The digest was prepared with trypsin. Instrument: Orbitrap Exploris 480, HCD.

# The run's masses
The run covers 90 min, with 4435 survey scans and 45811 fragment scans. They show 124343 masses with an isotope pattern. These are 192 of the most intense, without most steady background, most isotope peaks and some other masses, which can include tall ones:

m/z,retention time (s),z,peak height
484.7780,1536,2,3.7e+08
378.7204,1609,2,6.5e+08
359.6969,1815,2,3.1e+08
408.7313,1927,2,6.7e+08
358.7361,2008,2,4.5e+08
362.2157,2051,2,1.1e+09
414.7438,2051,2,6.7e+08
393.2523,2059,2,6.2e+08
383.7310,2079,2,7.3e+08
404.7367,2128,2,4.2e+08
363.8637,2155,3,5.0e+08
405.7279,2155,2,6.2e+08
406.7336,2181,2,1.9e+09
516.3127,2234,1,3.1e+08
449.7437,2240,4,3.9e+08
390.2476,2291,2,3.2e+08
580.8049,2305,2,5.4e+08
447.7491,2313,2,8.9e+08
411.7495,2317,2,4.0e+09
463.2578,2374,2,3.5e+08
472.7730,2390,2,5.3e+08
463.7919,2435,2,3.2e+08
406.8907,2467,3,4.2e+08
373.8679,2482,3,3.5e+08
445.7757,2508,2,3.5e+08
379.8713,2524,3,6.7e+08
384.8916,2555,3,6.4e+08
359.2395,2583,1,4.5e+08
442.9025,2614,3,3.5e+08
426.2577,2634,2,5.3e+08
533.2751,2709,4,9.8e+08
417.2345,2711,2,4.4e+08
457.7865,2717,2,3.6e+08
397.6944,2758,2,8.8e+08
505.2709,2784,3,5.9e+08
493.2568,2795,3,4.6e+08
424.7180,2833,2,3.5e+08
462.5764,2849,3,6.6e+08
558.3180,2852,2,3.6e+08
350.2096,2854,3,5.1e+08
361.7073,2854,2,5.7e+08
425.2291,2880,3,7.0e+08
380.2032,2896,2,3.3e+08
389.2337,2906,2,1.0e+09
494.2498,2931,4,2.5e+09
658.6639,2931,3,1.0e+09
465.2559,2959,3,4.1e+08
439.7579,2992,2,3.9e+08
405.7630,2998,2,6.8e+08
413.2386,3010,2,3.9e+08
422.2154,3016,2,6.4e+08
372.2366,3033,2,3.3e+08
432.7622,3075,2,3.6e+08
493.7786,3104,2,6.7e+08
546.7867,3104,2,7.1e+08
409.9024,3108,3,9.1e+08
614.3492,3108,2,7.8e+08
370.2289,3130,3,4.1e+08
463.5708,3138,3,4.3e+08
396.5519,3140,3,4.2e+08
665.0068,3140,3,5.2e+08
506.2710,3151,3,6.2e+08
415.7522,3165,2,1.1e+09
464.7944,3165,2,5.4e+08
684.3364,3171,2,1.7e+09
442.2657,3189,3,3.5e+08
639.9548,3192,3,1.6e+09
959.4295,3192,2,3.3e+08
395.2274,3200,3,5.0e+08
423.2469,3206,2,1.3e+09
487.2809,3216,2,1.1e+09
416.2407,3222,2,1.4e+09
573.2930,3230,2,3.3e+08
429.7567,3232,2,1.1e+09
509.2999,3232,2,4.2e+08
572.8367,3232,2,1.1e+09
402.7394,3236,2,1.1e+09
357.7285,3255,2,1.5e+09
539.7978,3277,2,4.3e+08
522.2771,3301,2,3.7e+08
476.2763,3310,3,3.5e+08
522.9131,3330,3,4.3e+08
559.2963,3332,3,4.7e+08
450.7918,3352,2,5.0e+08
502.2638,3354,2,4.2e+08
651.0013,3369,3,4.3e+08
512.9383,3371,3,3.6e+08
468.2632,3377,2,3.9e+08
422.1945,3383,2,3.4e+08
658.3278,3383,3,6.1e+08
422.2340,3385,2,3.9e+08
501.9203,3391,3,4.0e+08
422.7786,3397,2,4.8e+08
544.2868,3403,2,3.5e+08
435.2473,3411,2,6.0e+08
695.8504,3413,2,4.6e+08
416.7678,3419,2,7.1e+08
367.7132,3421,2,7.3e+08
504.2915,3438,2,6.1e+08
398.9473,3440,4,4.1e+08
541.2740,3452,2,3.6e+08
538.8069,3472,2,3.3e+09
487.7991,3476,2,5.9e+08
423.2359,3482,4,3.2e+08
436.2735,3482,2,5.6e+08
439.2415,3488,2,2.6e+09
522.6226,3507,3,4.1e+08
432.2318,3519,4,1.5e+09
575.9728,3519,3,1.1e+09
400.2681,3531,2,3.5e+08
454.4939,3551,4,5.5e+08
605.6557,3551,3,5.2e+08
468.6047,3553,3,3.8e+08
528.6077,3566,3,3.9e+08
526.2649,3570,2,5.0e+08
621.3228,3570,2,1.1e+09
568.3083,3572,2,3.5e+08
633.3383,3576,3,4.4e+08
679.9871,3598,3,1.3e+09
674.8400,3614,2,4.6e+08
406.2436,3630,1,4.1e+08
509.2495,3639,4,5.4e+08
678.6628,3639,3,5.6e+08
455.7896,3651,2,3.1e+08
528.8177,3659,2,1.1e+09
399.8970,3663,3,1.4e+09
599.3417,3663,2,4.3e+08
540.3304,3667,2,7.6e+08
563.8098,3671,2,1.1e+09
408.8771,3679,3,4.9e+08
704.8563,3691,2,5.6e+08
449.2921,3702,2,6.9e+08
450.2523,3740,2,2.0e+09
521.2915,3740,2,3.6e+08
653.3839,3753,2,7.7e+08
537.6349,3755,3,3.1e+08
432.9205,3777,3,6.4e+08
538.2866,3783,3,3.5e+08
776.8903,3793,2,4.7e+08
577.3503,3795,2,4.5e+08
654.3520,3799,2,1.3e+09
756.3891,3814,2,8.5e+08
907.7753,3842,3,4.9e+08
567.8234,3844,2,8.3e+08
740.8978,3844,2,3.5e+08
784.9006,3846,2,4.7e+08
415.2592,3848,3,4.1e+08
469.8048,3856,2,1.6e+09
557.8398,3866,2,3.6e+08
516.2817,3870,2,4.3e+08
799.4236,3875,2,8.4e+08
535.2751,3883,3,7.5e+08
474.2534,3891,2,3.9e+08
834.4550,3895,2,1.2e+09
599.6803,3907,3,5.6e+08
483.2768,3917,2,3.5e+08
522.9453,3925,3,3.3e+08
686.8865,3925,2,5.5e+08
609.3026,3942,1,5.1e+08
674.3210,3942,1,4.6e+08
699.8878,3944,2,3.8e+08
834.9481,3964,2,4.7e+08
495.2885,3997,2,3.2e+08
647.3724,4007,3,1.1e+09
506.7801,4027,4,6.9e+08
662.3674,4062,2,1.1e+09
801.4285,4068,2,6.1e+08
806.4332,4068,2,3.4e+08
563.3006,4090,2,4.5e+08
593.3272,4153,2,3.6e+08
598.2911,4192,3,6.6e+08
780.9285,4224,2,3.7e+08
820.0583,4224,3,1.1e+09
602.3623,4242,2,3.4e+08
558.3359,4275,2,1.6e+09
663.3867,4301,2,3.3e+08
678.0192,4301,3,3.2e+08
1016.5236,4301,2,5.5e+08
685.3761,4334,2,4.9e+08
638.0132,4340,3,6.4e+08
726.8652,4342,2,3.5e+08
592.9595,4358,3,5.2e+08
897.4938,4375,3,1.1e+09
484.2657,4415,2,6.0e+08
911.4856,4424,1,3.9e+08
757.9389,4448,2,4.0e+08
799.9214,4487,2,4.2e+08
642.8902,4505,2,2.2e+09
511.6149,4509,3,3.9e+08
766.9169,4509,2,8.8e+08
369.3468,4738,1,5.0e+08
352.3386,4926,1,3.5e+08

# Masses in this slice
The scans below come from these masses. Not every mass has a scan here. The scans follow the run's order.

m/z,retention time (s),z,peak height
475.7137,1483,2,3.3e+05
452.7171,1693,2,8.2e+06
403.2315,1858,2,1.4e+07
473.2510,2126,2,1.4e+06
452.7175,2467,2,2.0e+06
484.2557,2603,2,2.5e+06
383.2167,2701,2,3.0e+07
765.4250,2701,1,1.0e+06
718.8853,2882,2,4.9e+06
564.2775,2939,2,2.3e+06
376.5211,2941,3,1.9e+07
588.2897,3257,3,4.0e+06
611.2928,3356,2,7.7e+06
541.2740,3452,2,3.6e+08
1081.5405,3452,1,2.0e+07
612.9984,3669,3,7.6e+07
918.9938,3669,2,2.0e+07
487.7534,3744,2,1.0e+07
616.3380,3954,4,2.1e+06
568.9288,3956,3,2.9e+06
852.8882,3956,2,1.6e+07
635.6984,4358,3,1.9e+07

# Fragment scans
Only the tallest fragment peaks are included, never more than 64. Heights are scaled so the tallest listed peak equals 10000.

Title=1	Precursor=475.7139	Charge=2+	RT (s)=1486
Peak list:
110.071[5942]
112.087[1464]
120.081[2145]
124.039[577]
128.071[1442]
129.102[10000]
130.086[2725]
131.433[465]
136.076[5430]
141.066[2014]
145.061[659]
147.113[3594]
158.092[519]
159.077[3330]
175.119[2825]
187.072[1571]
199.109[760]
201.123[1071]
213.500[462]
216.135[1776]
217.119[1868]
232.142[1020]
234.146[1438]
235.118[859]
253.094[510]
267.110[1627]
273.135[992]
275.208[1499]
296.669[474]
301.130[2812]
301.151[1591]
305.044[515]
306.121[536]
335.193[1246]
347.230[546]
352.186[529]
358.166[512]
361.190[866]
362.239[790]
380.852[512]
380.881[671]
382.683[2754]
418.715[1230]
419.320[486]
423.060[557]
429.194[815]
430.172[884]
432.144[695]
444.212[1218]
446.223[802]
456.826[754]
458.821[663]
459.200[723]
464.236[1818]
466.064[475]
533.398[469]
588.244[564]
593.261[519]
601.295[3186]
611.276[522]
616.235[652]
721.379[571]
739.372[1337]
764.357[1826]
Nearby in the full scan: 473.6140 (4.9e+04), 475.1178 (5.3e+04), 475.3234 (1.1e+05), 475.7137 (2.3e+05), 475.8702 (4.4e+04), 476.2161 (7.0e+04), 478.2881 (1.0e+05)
Interpreted peaks: 147.113 y1 +K, 234.146 y2 +S, 335.193 y3 +T, 464.236 y4 +E, 601.295 y5 +H, 301.151 y5^2+, 764.357 y6 +Y, 382.683 y6^2+, 187.072 b2 +GE, 616.235 b5 +YHE, 129.102 y1-H2O, 130.086 y1-NH3, 216.135 y2-H2O, 217.119 y2-NH3, 446.223 y4-H2O, 159.077 a2, 588.244 a5, 267.110 int HE, 273.135 int YH-CO, 301.130 int YH, 430.172 int EYH, 110.071 imm(H), 136.076 imm(Y)
Proposed sequence: GEYHETSK
Est. probability: 0.99
Lower-ranked matches: n/a

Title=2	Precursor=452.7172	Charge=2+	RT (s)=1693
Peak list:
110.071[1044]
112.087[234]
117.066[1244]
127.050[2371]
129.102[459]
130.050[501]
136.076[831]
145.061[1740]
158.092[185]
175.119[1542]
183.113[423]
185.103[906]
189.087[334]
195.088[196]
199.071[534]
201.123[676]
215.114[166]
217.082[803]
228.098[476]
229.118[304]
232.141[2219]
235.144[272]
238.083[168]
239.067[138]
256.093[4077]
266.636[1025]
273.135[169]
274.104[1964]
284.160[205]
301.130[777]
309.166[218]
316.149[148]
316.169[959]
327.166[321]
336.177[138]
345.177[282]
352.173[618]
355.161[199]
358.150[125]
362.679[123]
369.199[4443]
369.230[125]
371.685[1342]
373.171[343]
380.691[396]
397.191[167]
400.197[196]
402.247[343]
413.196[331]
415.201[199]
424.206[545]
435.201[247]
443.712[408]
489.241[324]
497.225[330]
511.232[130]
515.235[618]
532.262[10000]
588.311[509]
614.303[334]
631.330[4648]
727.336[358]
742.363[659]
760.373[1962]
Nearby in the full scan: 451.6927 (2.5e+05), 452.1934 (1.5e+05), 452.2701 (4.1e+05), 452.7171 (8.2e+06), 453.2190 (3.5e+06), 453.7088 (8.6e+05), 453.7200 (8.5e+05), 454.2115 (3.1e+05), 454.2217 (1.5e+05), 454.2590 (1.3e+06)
Interpreted peaks: 175.119 y1 +R, 232.141 y2 +G, 369.199 y3 +H, 532.262 y4 +Y, 266.636 y4^2+, 631.330 y5 +V, 316.169 y5^2+, 760.373 y6 +E, 380.691 y6^2+, 424.206 y7^2+ +S, 145.061 b2 +GS, 274.104 b3 +E, 373.171 b4 +V, 158.092 y1-NH3, 215.114 y2-NH3, 352.173 y3-NH3, 515.235 y4-NH3, 614.303 y5-NH3, 742.363 y6-H2O, 371.685 y6-H2O^2+, 415.201 y7-H2O^2+, 127.050 b2-H2O, 256.093 b3-H2O, 355.161 b4-H2O, 117.066 a2, 345.177 a4, 443.712 parent-H2O^2+, 189.087 int SE-CO, 195.088 int HG, 199.071 int SE-H2O, 201.123 int EV-CO, 217.082 int SE, 229.118 int EV, 273.135 int YH-CO, 301.130 int YH, 316.149 int SEV, 358.150 int YHG, 400.197 int VYH, 110.071 imm(H), 112.087 imm(R-NH3), 136.076 imm(Y)
Proposed sequence: GSEVYHGR
Est. probability: 0.99
Lower-ranked matches: n/a

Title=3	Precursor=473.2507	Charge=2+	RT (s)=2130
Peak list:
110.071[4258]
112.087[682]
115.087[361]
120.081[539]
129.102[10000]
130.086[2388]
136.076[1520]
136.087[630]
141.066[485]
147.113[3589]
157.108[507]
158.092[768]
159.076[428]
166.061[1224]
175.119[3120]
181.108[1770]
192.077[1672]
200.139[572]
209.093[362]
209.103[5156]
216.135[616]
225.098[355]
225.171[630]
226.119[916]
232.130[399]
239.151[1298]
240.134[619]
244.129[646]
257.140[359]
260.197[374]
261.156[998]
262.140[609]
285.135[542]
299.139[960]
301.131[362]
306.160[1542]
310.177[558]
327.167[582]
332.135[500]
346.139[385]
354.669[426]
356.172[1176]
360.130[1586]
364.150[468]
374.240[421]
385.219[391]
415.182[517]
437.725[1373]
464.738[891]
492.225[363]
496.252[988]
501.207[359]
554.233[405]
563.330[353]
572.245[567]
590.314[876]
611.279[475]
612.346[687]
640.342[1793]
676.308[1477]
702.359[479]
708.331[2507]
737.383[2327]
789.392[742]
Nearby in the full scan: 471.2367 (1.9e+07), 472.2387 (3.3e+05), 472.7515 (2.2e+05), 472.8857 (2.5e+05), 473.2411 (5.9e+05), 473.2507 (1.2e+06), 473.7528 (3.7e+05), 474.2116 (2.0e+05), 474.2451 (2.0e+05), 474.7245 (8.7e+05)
Interpreted peaks: 175.119 y1 +R, 306.160 y2 +M, 492.225 y4 +GE, 676.308 y6 +PS, 789.392 y7 +L, 640.342 b6, 157.108 y1-H2O, 158.092 y1-NH3, 612.346 a6, 464.738 parent-NH3^2+, 112.087 imm(R-NH3)
Proposed sequence: RLPSGEMR
Est. probability: 0.80
Lower-ranked matches: n/a

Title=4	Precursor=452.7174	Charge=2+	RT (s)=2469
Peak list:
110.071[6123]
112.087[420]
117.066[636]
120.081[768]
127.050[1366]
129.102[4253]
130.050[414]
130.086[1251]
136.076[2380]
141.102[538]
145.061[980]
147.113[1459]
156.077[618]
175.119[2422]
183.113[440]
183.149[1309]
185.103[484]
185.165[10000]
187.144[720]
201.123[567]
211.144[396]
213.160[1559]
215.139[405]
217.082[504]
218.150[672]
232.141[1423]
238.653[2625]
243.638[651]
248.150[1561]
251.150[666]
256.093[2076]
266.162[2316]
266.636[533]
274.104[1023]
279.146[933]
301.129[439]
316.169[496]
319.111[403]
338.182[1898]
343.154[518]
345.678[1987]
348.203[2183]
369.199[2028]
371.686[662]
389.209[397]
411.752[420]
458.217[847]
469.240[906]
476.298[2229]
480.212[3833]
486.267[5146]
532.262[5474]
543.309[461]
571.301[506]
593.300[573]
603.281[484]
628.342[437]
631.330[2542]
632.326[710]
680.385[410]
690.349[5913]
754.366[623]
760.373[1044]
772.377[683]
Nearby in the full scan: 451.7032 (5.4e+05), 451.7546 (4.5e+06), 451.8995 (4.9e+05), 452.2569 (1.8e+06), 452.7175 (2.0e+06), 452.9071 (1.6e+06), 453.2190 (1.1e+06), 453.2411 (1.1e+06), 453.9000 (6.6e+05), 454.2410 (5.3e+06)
The same precursor as scan 2, but 13 min later. The peaks in common include that scan's y1, y2, y3, y4, y4^2+, y5, y5^2+ and y6.
Interpreted peaks: 175.119 y1 +R, 232.141 y2 +G, 369.199 y3 +H, 532.262 y4 +Y, 266.636 y4^2+, 631.330 y5 +V, 316.169 y5^2+, 760.373 y6 +E, 145.061 b2 +GS, 274.104 b3 +E, 371.686 y6-H2O^2+, 127.050 b2-H2O, 256.093 b3-H2O, 117.066 a2, 110.071 imm(H), 112.087 imm(R-NH3), 136.076 imm(Y)
Proposed sequence: GSEVYHGR
Est. probability: 0.99
Lower-ranked matches: n/a

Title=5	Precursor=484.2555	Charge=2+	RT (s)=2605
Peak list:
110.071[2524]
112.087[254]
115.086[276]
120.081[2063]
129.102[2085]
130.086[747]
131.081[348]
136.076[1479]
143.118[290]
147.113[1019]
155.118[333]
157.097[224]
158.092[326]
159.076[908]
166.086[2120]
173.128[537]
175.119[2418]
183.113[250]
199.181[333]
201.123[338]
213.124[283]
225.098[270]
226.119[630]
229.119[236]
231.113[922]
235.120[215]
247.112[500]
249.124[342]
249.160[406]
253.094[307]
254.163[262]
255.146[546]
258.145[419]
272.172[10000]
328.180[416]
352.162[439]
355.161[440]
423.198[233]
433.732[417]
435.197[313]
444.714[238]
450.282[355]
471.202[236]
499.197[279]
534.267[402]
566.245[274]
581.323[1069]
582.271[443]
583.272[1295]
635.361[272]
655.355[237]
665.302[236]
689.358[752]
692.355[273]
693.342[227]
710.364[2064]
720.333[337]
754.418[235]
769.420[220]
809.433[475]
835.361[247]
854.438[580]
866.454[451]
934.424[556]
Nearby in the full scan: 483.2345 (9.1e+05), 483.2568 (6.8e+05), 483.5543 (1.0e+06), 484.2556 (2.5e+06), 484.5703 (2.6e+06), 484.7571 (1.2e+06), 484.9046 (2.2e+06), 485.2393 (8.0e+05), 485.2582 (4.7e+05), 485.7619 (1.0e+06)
Interpreted peaks: no assignments
Proposed sequence: none found

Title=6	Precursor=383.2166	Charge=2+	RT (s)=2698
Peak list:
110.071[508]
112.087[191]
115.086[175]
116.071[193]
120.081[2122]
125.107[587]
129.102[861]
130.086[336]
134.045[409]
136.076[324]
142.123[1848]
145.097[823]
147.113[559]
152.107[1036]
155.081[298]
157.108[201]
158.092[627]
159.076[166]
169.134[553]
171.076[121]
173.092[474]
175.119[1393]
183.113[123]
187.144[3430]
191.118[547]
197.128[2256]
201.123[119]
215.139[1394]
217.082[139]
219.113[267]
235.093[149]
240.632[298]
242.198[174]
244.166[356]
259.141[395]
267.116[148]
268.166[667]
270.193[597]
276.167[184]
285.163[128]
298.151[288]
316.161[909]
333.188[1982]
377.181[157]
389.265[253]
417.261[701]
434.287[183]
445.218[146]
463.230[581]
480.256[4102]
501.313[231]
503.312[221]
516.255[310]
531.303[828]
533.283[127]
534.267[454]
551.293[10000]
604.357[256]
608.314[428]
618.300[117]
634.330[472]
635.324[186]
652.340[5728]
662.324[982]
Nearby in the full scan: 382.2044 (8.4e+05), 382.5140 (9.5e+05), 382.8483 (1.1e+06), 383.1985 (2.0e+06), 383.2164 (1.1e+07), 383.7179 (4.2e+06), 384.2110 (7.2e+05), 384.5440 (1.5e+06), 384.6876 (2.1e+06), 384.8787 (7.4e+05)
Interpreted peaks: 175.119 y1 +R, 276.167 y2 +T, 333.188 y3 +G, 480.256 y4 +F, 240.632 y4^2+, 551.293 y5 +A, 652.340 y6 +T, 215.139 b2 +LT, 157.108 y1-H2O, 158.092 y1-NH3, 259.141 y2-NH3, 316.161 y3-NH3, 463.230 y4-NH3, 533.283 y5-H2O, 534.267 y5-NH3, 634.330 y6-H2O, 197.128 b2-H2O, 268.166 b3-H2O, 187.144 a2, 145.097 int TA-CO, 155.081 int TA-H2O, 159.076 int GT, 173.092 int TA, 191.118 int AF-CO, 219.113 int AF, 377.181 int TAFG, 112.087 imm(R-NH3), 120.081 imm(F)
Proposed sequence: LTAFGTR
Est. probability: 0.95
Lower-ranked matches: n/a

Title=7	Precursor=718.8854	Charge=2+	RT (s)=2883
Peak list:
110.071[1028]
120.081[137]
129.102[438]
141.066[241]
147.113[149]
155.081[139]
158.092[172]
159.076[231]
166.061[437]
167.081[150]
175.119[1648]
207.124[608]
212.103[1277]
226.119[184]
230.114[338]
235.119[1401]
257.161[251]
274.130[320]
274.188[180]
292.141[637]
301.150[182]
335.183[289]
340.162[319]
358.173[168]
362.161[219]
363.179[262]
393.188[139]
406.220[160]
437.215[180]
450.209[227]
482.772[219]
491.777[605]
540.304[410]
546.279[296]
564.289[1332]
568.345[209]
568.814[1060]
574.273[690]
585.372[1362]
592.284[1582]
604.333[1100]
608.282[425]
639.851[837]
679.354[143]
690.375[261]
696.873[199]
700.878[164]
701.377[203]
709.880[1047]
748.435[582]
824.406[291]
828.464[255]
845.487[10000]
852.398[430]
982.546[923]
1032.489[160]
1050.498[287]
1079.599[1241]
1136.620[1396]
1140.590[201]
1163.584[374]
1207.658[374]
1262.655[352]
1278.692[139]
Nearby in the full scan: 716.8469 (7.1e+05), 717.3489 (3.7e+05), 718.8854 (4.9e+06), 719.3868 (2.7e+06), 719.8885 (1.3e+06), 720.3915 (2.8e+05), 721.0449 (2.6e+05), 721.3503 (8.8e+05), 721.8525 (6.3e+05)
Interpreted peaks: no assignments
Proposed sequence: unassigned

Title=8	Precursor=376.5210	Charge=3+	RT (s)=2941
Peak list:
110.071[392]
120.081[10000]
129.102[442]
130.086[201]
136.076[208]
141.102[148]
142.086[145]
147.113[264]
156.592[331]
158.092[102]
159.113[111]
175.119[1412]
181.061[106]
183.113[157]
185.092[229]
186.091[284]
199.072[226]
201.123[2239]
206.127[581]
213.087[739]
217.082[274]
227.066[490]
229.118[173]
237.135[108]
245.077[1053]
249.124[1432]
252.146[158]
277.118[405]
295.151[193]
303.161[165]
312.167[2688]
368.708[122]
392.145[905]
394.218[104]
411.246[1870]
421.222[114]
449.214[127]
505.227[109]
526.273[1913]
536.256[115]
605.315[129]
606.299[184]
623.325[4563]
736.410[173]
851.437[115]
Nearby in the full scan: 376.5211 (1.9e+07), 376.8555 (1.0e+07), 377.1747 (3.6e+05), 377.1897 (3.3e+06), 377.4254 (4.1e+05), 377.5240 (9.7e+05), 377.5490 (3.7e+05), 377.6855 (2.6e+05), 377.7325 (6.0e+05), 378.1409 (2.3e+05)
Interpreted peaks: 175.119 y1 +R, 156.592 y2^2+ +H, 411.246 y3 +V, 206.127 y3^2+, 526.273 y4 +D, 623.325 y5 +P, 312.167 y5^2+, 736.410 y6 +L, 368.708 y6^2+, 851.437 y7 +D, 277.118 b2 +FE, 392.145 b3 +D, 505.227 b4 +L, 158.092 y1-NH3, 295.151 y2-NH3, 394.218 y3-NH3, 605.315 y5-H2O, 606.299 y5-NH3, 303.161 y5-H2O^2+, 249.124 a2, 185.092 int PD-CO, 201.123 int DL-CO, 213.087 int PD, 217.082 int ED-CO, 227.066 int ED-H2O, 229.118 int DL, 237.135 int VH, 245.077 int ED, 449.214 int PDVH, 110.071 imm(H), 120.081 imm(F)
Proposed sequence: FEDLPDVHR
Est. probability: 0.99
Lower-ranked matches: n/a

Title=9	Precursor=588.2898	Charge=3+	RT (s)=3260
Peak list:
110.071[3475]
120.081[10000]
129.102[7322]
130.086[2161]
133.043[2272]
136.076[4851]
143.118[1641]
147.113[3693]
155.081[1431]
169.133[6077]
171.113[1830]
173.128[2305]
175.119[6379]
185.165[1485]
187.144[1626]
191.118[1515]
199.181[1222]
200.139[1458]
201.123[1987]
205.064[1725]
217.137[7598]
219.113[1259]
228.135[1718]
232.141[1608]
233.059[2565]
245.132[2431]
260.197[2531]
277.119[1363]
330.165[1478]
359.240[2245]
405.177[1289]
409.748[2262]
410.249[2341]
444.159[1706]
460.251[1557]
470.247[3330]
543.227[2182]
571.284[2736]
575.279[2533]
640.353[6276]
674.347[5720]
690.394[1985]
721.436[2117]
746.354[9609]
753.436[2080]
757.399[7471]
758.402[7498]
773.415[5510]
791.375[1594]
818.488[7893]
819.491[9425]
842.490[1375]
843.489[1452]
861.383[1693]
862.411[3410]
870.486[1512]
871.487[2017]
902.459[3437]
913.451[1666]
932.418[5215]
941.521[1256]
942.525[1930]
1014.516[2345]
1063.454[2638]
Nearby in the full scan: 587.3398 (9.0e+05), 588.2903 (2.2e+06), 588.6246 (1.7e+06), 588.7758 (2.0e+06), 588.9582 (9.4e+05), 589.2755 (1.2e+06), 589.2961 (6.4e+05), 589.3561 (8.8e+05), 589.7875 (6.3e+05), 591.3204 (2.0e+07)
Interpreted peaks: 175.119 y1 +R, 470.247 y4 +GHT, 640.353 y6 +GI, 753.436 y7 +I, 1014.516 y9 +TC[Carbamidomethyl], 746.354 y13^2+, 171.113 b2 +LG, 143.118 a2, 228.135 int GIG, 110.071 imm(H), 120.081 imm(F), 133.043 imm(C(cam))
Proposed sequence: LGTDFSQTC[Carbamidomethyl]IGIGHTR
Est. probability: 0.99
Lower-ranked matches: n/a
Further peaks fit a co-eluting peptide: FRPIENIAPGVVYRK, 3+, precursor 587.01. Ions: 147.113 y1, 721.436 y6, 757.399 b6, 818.488 y7, 870.486 b7, 941.521 b8

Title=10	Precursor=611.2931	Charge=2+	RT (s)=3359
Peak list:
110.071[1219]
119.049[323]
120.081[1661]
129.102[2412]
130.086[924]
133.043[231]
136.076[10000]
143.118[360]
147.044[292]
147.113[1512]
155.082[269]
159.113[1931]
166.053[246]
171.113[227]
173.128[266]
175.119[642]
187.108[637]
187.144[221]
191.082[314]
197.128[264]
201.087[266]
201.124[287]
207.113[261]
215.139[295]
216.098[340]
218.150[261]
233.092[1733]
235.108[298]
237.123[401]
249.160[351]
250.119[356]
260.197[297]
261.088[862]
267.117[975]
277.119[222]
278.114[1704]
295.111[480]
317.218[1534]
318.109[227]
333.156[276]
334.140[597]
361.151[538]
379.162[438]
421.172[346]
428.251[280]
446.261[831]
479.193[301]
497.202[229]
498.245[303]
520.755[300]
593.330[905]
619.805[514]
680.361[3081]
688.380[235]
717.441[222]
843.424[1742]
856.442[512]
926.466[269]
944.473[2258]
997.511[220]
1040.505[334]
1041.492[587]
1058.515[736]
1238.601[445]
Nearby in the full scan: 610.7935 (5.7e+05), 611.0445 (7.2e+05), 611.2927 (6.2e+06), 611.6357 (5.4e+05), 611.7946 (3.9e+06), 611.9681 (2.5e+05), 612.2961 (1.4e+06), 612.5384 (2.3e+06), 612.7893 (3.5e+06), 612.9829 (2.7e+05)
Interpreted peaks: 147.113 y1 +K, 260.197 y2 +L, 317.218 y3 +G, 446.261 y4 +E, 593.330 y5 +F, 680.361 y6 +S, 843.424 y7 +Y, 944.473 y8 +T, 1058.515 y9 +N, 278.114 b2 +YN, 379.162 b3 +T, 129.102 y1-H2O, 130.086 y1-NH3, 428.251 y4-H2O, 926.466 y8-H2O, 1040.505 y9-H2O, 1041.492 y9-NH3, 520.755 y9-H2O^2+, 261.088 b2-NH3, 361.151 b3-H2O, 250.119 a2, 143.118 int GL-CO, 171.113 int GL, 207.113 int SF-CO, 216.098 int NT, 235.108 int SF, 277.119 int FE, 334.140 int FEG, 421.172 int SFEG, 120.081 imm(F), 136.076 imm(Y)
Proposed sequence: YNTYSFEGLK
Est. probability: 0.99
Lower-ranked matches: n/a

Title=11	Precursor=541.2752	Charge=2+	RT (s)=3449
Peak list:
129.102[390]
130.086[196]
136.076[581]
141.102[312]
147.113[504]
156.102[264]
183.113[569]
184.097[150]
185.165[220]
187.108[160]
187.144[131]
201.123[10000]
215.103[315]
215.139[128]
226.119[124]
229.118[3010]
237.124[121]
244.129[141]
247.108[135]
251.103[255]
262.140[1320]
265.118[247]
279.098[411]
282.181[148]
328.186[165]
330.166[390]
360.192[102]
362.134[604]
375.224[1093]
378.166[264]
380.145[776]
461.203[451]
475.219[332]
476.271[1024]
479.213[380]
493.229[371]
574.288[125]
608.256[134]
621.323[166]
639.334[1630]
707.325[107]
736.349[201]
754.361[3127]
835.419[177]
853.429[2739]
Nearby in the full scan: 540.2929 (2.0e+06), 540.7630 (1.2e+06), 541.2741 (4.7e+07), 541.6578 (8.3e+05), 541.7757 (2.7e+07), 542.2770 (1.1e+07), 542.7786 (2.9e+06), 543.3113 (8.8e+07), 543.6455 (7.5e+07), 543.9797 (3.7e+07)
Interpreted peaks: 147.113 y1 +K, 262.140 y2 +D, 375.224 y3 +L, 476.271 y4 +T, 639.334 y5 +Y, 754.361 y6 +D, 853.429 y7 +V, 229.118 b2 +DL, 328.186 b3 +V, 707.325 b6 +DYT, 129.102 y1-H2O, 130.086 y1-NH3, 244.129 y2-H2O, 621.323 y5-H2O, 736.349 y6-H2O, 835.419 y7-H2O, 201.123 a2, 187.108 int VD-CO, 187.144 int TL-CO, 215.103 int VD, 215.139 int TL, 237.124 int YT-CO, 247.108 int YT-H2O, 251.103 int DY-CO, 265.118 int YT, 279.098 int DY, 330.166 int TLD, 362.134 int DYT-H2O, 378.166 int VDY, 380.145 int DYT, 479.213 int VDYT, 493.229 int DYTL, 136.076 imm(Y)
Proposed sequence: DLVDYTLDK
Est. probability: 0.99
Lower-ranked matches: n/a

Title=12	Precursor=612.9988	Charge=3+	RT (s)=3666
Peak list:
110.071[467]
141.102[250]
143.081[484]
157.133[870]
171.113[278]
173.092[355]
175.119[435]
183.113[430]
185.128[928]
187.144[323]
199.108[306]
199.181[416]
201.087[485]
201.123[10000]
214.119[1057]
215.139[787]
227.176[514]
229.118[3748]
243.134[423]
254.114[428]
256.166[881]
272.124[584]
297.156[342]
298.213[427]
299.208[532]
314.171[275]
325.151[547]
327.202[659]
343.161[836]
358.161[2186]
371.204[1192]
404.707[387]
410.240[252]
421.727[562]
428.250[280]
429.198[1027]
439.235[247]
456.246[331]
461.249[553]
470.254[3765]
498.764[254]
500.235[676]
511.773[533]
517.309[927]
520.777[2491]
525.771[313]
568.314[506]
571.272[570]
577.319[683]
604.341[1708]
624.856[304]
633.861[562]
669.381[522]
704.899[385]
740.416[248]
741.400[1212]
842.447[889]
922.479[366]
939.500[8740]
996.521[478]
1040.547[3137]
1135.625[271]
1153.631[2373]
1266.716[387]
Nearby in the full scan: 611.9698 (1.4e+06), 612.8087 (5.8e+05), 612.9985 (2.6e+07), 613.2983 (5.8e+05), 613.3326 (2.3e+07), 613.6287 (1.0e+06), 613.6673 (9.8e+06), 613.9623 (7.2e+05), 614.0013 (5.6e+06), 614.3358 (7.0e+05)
Interpreted peaks: 175.119 y1 +R, 517.309 y5, 604.341 y6 +S, 741.400 y7 +H, 371.204 y7^2+, 842.447 y8 +T, 421.727 y8^2+, 939.500 y9 +P, 470.254 y9^2+, 1040.547 y10 +T, 520.777 y10^2+, 1153.631 y11 +L, 577.319 y11^2+, 1266.716 y12 +I, 633.861 y12^2+, 669.381 y13^2+ +A, 704.899 y14^2+ +A, 740.416 y15^2+ +A, 229.118 b2 +DL, 358.161 b3 +E, 429.198 b4 +A, 500.235 b5 +A, 571.272 b6 +A, 922.479 y9-NH3, 461.249 y9-H2O^2+, 511.773 y10-H2O^2+, 1135.625 y11-H2O, 568.314 y11-H2O^2+, 624.856 y12-H2O^2+, 201.123 a2, 143.081 int AA, 157.133 int AI-CO, 171.113 int GL, 173.092 int TA, 185.128 int AI, 187.144 int LT-CO, 199.108 int TP, 199.181 int IL-CO, 201.087 int EA, 214.119 int AAA, 215.139 int LT, 227.176 int IL, 243.134 int LE, 254.114 int EAA-H2O, 256.166 int AAI, 272.124 int EAA, 298.213 int AIL, 314.171 int LEA, 327.202 int AAAI, 343.161 int EAAA, 110.071 imm(H)
Proposed sequence: DLEAAAILTPTHSGLTAR
Est. probability: 0.99
Lower-ranked matches: n/a

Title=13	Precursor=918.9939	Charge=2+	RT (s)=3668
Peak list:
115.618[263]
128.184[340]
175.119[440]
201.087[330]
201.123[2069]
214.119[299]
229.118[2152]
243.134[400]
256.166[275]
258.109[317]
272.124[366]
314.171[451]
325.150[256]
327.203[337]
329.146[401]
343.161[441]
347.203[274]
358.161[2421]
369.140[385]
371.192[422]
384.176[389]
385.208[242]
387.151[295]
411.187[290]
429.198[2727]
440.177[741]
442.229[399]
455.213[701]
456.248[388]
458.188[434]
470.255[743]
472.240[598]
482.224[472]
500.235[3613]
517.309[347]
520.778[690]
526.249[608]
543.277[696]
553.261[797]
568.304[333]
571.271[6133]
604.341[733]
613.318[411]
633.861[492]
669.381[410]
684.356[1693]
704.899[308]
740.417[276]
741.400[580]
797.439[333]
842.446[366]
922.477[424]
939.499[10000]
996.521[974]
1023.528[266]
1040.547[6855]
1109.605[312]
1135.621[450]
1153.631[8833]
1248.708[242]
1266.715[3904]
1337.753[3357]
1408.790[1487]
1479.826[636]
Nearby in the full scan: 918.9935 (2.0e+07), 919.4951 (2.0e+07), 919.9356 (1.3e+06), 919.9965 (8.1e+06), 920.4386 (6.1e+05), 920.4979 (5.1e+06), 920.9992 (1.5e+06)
The same neutral mass as scan 12, at another charge and at about the same time. Shared peaks include scan 12's y10, y10^2+, y11, y12, y12^2+, y13^2+, y14^2+ and y15^2+.
Interpreted peaks: 175.119 y1 +R, 347.203 y3 +TA, 517.309 y5 +GL, 604.341 y6 +S, 741.400 y7 +H, 842.446 y8 +T, 939.499 y9 +P, 470.255 y9^2+, 1040.547 y10 +T, 520.778 y10^2+, 1153.631 y11 +L, 1266.715 y12 +I, 633.861 y12^2+, 1337.753 y13 +A, 669.381 y13^2+, 1408.790 y14 +A, 704.899 y14^2+, 1479.826 y15 +A, 740.417 y15^2+, 229.118 b2 +DL, 358.161 b3 +E, 429.198 b4 +A, 500.235 b5 +A, 571.271 b6 +A, 684.356 b7 +I, 797.439 b8 +L, 922.477 y9-NH3, 1023.528 y10-NH3, 1135.621 y11-H2O, 1248.708 y12-H2O, 411.187 b4-H2O, 482.224 b5-H2O, 553.261 b6-H2O, 201.123 a2, 472.240 a5, 543.277 a6, 201.087 int EA, 214.119 int AAA, 243.134 int LE, 256.166 int AAI, 272.124 int EAA, 314.171 int LEA, 327.203 int AAAI, 343.161 int EAAA, 385.208 int LEAA
Proposed sequence: DLEAAAILTPTHSGLTAR
Est. probability: 0.99
Lower-ranked matches: n/a

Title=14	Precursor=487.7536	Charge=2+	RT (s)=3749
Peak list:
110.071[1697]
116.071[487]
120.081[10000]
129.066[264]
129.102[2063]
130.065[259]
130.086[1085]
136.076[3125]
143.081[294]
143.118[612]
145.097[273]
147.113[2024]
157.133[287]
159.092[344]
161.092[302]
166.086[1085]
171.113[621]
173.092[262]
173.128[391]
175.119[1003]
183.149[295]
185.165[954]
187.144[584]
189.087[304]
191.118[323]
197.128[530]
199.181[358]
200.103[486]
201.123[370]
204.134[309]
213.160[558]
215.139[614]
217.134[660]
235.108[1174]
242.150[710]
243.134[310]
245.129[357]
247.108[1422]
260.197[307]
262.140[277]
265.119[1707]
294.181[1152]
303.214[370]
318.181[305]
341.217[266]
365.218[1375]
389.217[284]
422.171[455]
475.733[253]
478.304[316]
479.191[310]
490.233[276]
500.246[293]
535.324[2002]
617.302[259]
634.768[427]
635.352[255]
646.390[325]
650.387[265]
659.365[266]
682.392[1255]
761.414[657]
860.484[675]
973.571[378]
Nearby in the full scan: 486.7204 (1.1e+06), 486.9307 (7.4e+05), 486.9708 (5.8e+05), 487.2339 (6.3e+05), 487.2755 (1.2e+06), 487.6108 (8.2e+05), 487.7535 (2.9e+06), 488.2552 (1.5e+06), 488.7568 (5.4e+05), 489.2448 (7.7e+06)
Interpreted peaks: 147.113 y1 +K, 294.181 y2 +F, 365.218 y3 +A, 478.304 y4 +I, 535.324 y5 +G, 682.392 y6 +F, 129.102 y1-H2O, 130.086 y1-NH3, 422.171 b3-H2O, 479.191 b4-H2O, 265.119 a2, 143.118 int GI-CO, 171.113 int GI, 242.150 int GIA, 318.181 int FGI, 389.217 int FGIA, 120.081 imm(F), 136.076 imm(Y)
Proposed sequence: EYFGIAFK
Est. probability: 0.99
Lower-ranked matches: n/a

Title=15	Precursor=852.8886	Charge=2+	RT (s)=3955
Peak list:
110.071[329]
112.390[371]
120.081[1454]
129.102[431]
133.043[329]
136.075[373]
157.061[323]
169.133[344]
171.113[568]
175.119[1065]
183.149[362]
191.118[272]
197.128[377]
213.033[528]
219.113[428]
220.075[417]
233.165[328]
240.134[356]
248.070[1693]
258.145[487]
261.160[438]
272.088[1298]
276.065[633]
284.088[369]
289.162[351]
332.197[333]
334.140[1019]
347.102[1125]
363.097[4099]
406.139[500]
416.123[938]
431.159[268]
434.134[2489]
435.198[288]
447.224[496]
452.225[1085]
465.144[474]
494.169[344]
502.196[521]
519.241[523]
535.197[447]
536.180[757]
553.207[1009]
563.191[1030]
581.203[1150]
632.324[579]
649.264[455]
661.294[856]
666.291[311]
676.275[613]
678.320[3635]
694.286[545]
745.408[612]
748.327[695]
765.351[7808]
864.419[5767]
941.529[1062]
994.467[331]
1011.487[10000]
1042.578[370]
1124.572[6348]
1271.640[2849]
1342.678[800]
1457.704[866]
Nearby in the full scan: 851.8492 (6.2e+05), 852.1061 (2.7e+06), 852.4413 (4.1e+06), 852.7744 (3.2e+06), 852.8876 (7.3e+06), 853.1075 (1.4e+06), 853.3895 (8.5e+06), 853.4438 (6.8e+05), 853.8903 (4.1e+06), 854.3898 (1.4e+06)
Interpreted peaks: 175.119 y1 +R, 289.162 y2 +N, 452.225 y3 +Y, 678.320 y5 +PE, 765.351 y6 +S, 864.419 y7 +V, 1011.487 y8 +F, 1124.572 y9 +L, 1271.640 y10 +F, 1342.678 y11 +A, 1457.704 y12 +D, 248.070 b2 +SC[Carbamidomethyl], 363.097 b3 +D, 434.134 b4 +A, 581.203 b5 +F, 694.286 b6 +L, 435.198 y3-NH3, 661.294 y5-NH3, 748.327 y6-NH3, 994.467 y8-NH3, 416.123 b4-H2O, 563.191 b5-H2O, 676.275 b6-H2O, 220.075 a2, 406.139 a4, 553.207 a5, 666.291 a6, 191.118 int AF-CO, 219.113 int AF, 233.165 int FL-CO, 261.160 int FL, 276.065 int C[Carbamidomethyl]D, 332.197 int AFL, 334.140 int DAF, 347.102 int C[Carbamidomethyl]DA, 447.224 int DAFL, 494.169 int C[Carbamidomethyl]DAF, 120.081 imm(F), 133.043 imm(C(cam)), 136.075 imm(Y)
Proposed sequence: SC[Carbamidomethyl]DAFLFVSPEYNR
Est. probability: 0.99
Lower-ranked matches: n/a
Further peaks fit a co-eluting peptide: IGSLGFDTGHSETPITPVIIGDEAK, 3+, precursor 852.11. Ions: 171.113 b2, 258.145 b3, 519.241 y5, 632.324 y6, 745.408 y7, 941.529 y9, 1042.578 y10

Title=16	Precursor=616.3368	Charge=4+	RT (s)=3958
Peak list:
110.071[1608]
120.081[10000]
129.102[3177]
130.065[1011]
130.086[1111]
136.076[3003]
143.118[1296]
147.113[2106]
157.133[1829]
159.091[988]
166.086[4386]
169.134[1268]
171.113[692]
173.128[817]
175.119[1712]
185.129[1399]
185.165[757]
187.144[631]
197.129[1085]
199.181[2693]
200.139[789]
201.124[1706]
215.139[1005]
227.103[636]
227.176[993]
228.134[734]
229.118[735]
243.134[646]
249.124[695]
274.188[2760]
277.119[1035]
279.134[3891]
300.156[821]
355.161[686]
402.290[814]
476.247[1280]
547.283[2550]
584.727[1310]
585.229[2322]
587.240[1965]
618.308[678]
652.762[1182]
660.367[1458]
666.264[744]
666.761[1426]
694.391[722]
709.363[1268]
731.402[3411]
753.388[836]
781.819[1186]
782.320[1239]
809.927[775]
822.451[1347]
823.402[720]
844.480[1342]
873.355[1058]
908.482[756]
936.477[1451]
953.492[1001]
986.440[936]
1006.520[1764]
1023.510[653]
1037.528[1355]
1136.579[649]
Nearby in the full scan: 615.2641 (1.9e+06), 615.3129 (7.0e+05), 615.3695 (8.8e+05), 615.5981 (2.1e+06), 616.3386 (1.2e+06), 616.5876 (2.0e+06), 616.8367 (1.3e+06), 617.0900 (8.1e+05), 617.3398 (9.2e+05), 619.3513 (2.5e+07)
Interpreted peaks: 175.119 y1 +R, 274.188 y2 +V, 476.247 y4 +SD, 547.283 y5 +A, 660.367 y6 +I, 731.402 y7 +A, 844.480 y8 +I, 823.402 b7, 936.477 b8 +L, 1023.510 b9 +S, 753.388 b13^2+, 809.927 b14^2+ +L, 908.482 a8, 355.161 int PEQ, 110.071 imm(H)
Proposed sequence: SEVHQELLSKPEQLIAIASDVR
Est. probability: 0.99
Lower-ranked matches: n/a

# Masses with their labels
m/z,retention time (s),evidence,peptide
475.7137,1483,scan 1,GEYHETSK
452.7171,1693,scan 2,GSEVYHGR
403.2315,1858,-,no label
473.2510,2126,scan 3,RLPSGEMR (uncertain)
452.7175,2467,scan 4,GSEVYHGR
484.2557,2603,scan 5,no label
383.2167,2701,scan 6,LTAFGTR
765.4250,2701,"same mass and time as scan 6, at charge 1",LTAFGTR
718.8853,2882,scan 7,no label
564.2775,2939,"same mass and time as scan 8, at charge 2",FEDLPDVHR
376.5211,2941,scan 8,FEDLPDVHR
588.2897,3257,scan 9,LGTDFSQTC[Carbamidomethyl]IGIGHTR
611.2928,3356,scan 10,YNTYSFEGLK
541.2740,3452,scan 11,DLVDYTLDK
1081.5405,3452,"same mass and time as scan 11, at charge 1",DLVDYTLDK
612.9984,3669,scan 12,DLEAAAILTPTHSGLTAR
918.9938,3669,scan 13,DLEAAAILTPTHSGLTAR
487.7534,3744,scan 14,EYFGIAFK
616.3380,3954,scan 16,SEVHQELLSKPEQLIAIASDVR
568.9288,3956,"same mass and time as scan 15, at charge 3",SC[Carbamidomethyl]DAFLFVSPEYNR
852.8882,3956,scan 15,SC[Carbamidomethyl]DAFLFVSPEYNR
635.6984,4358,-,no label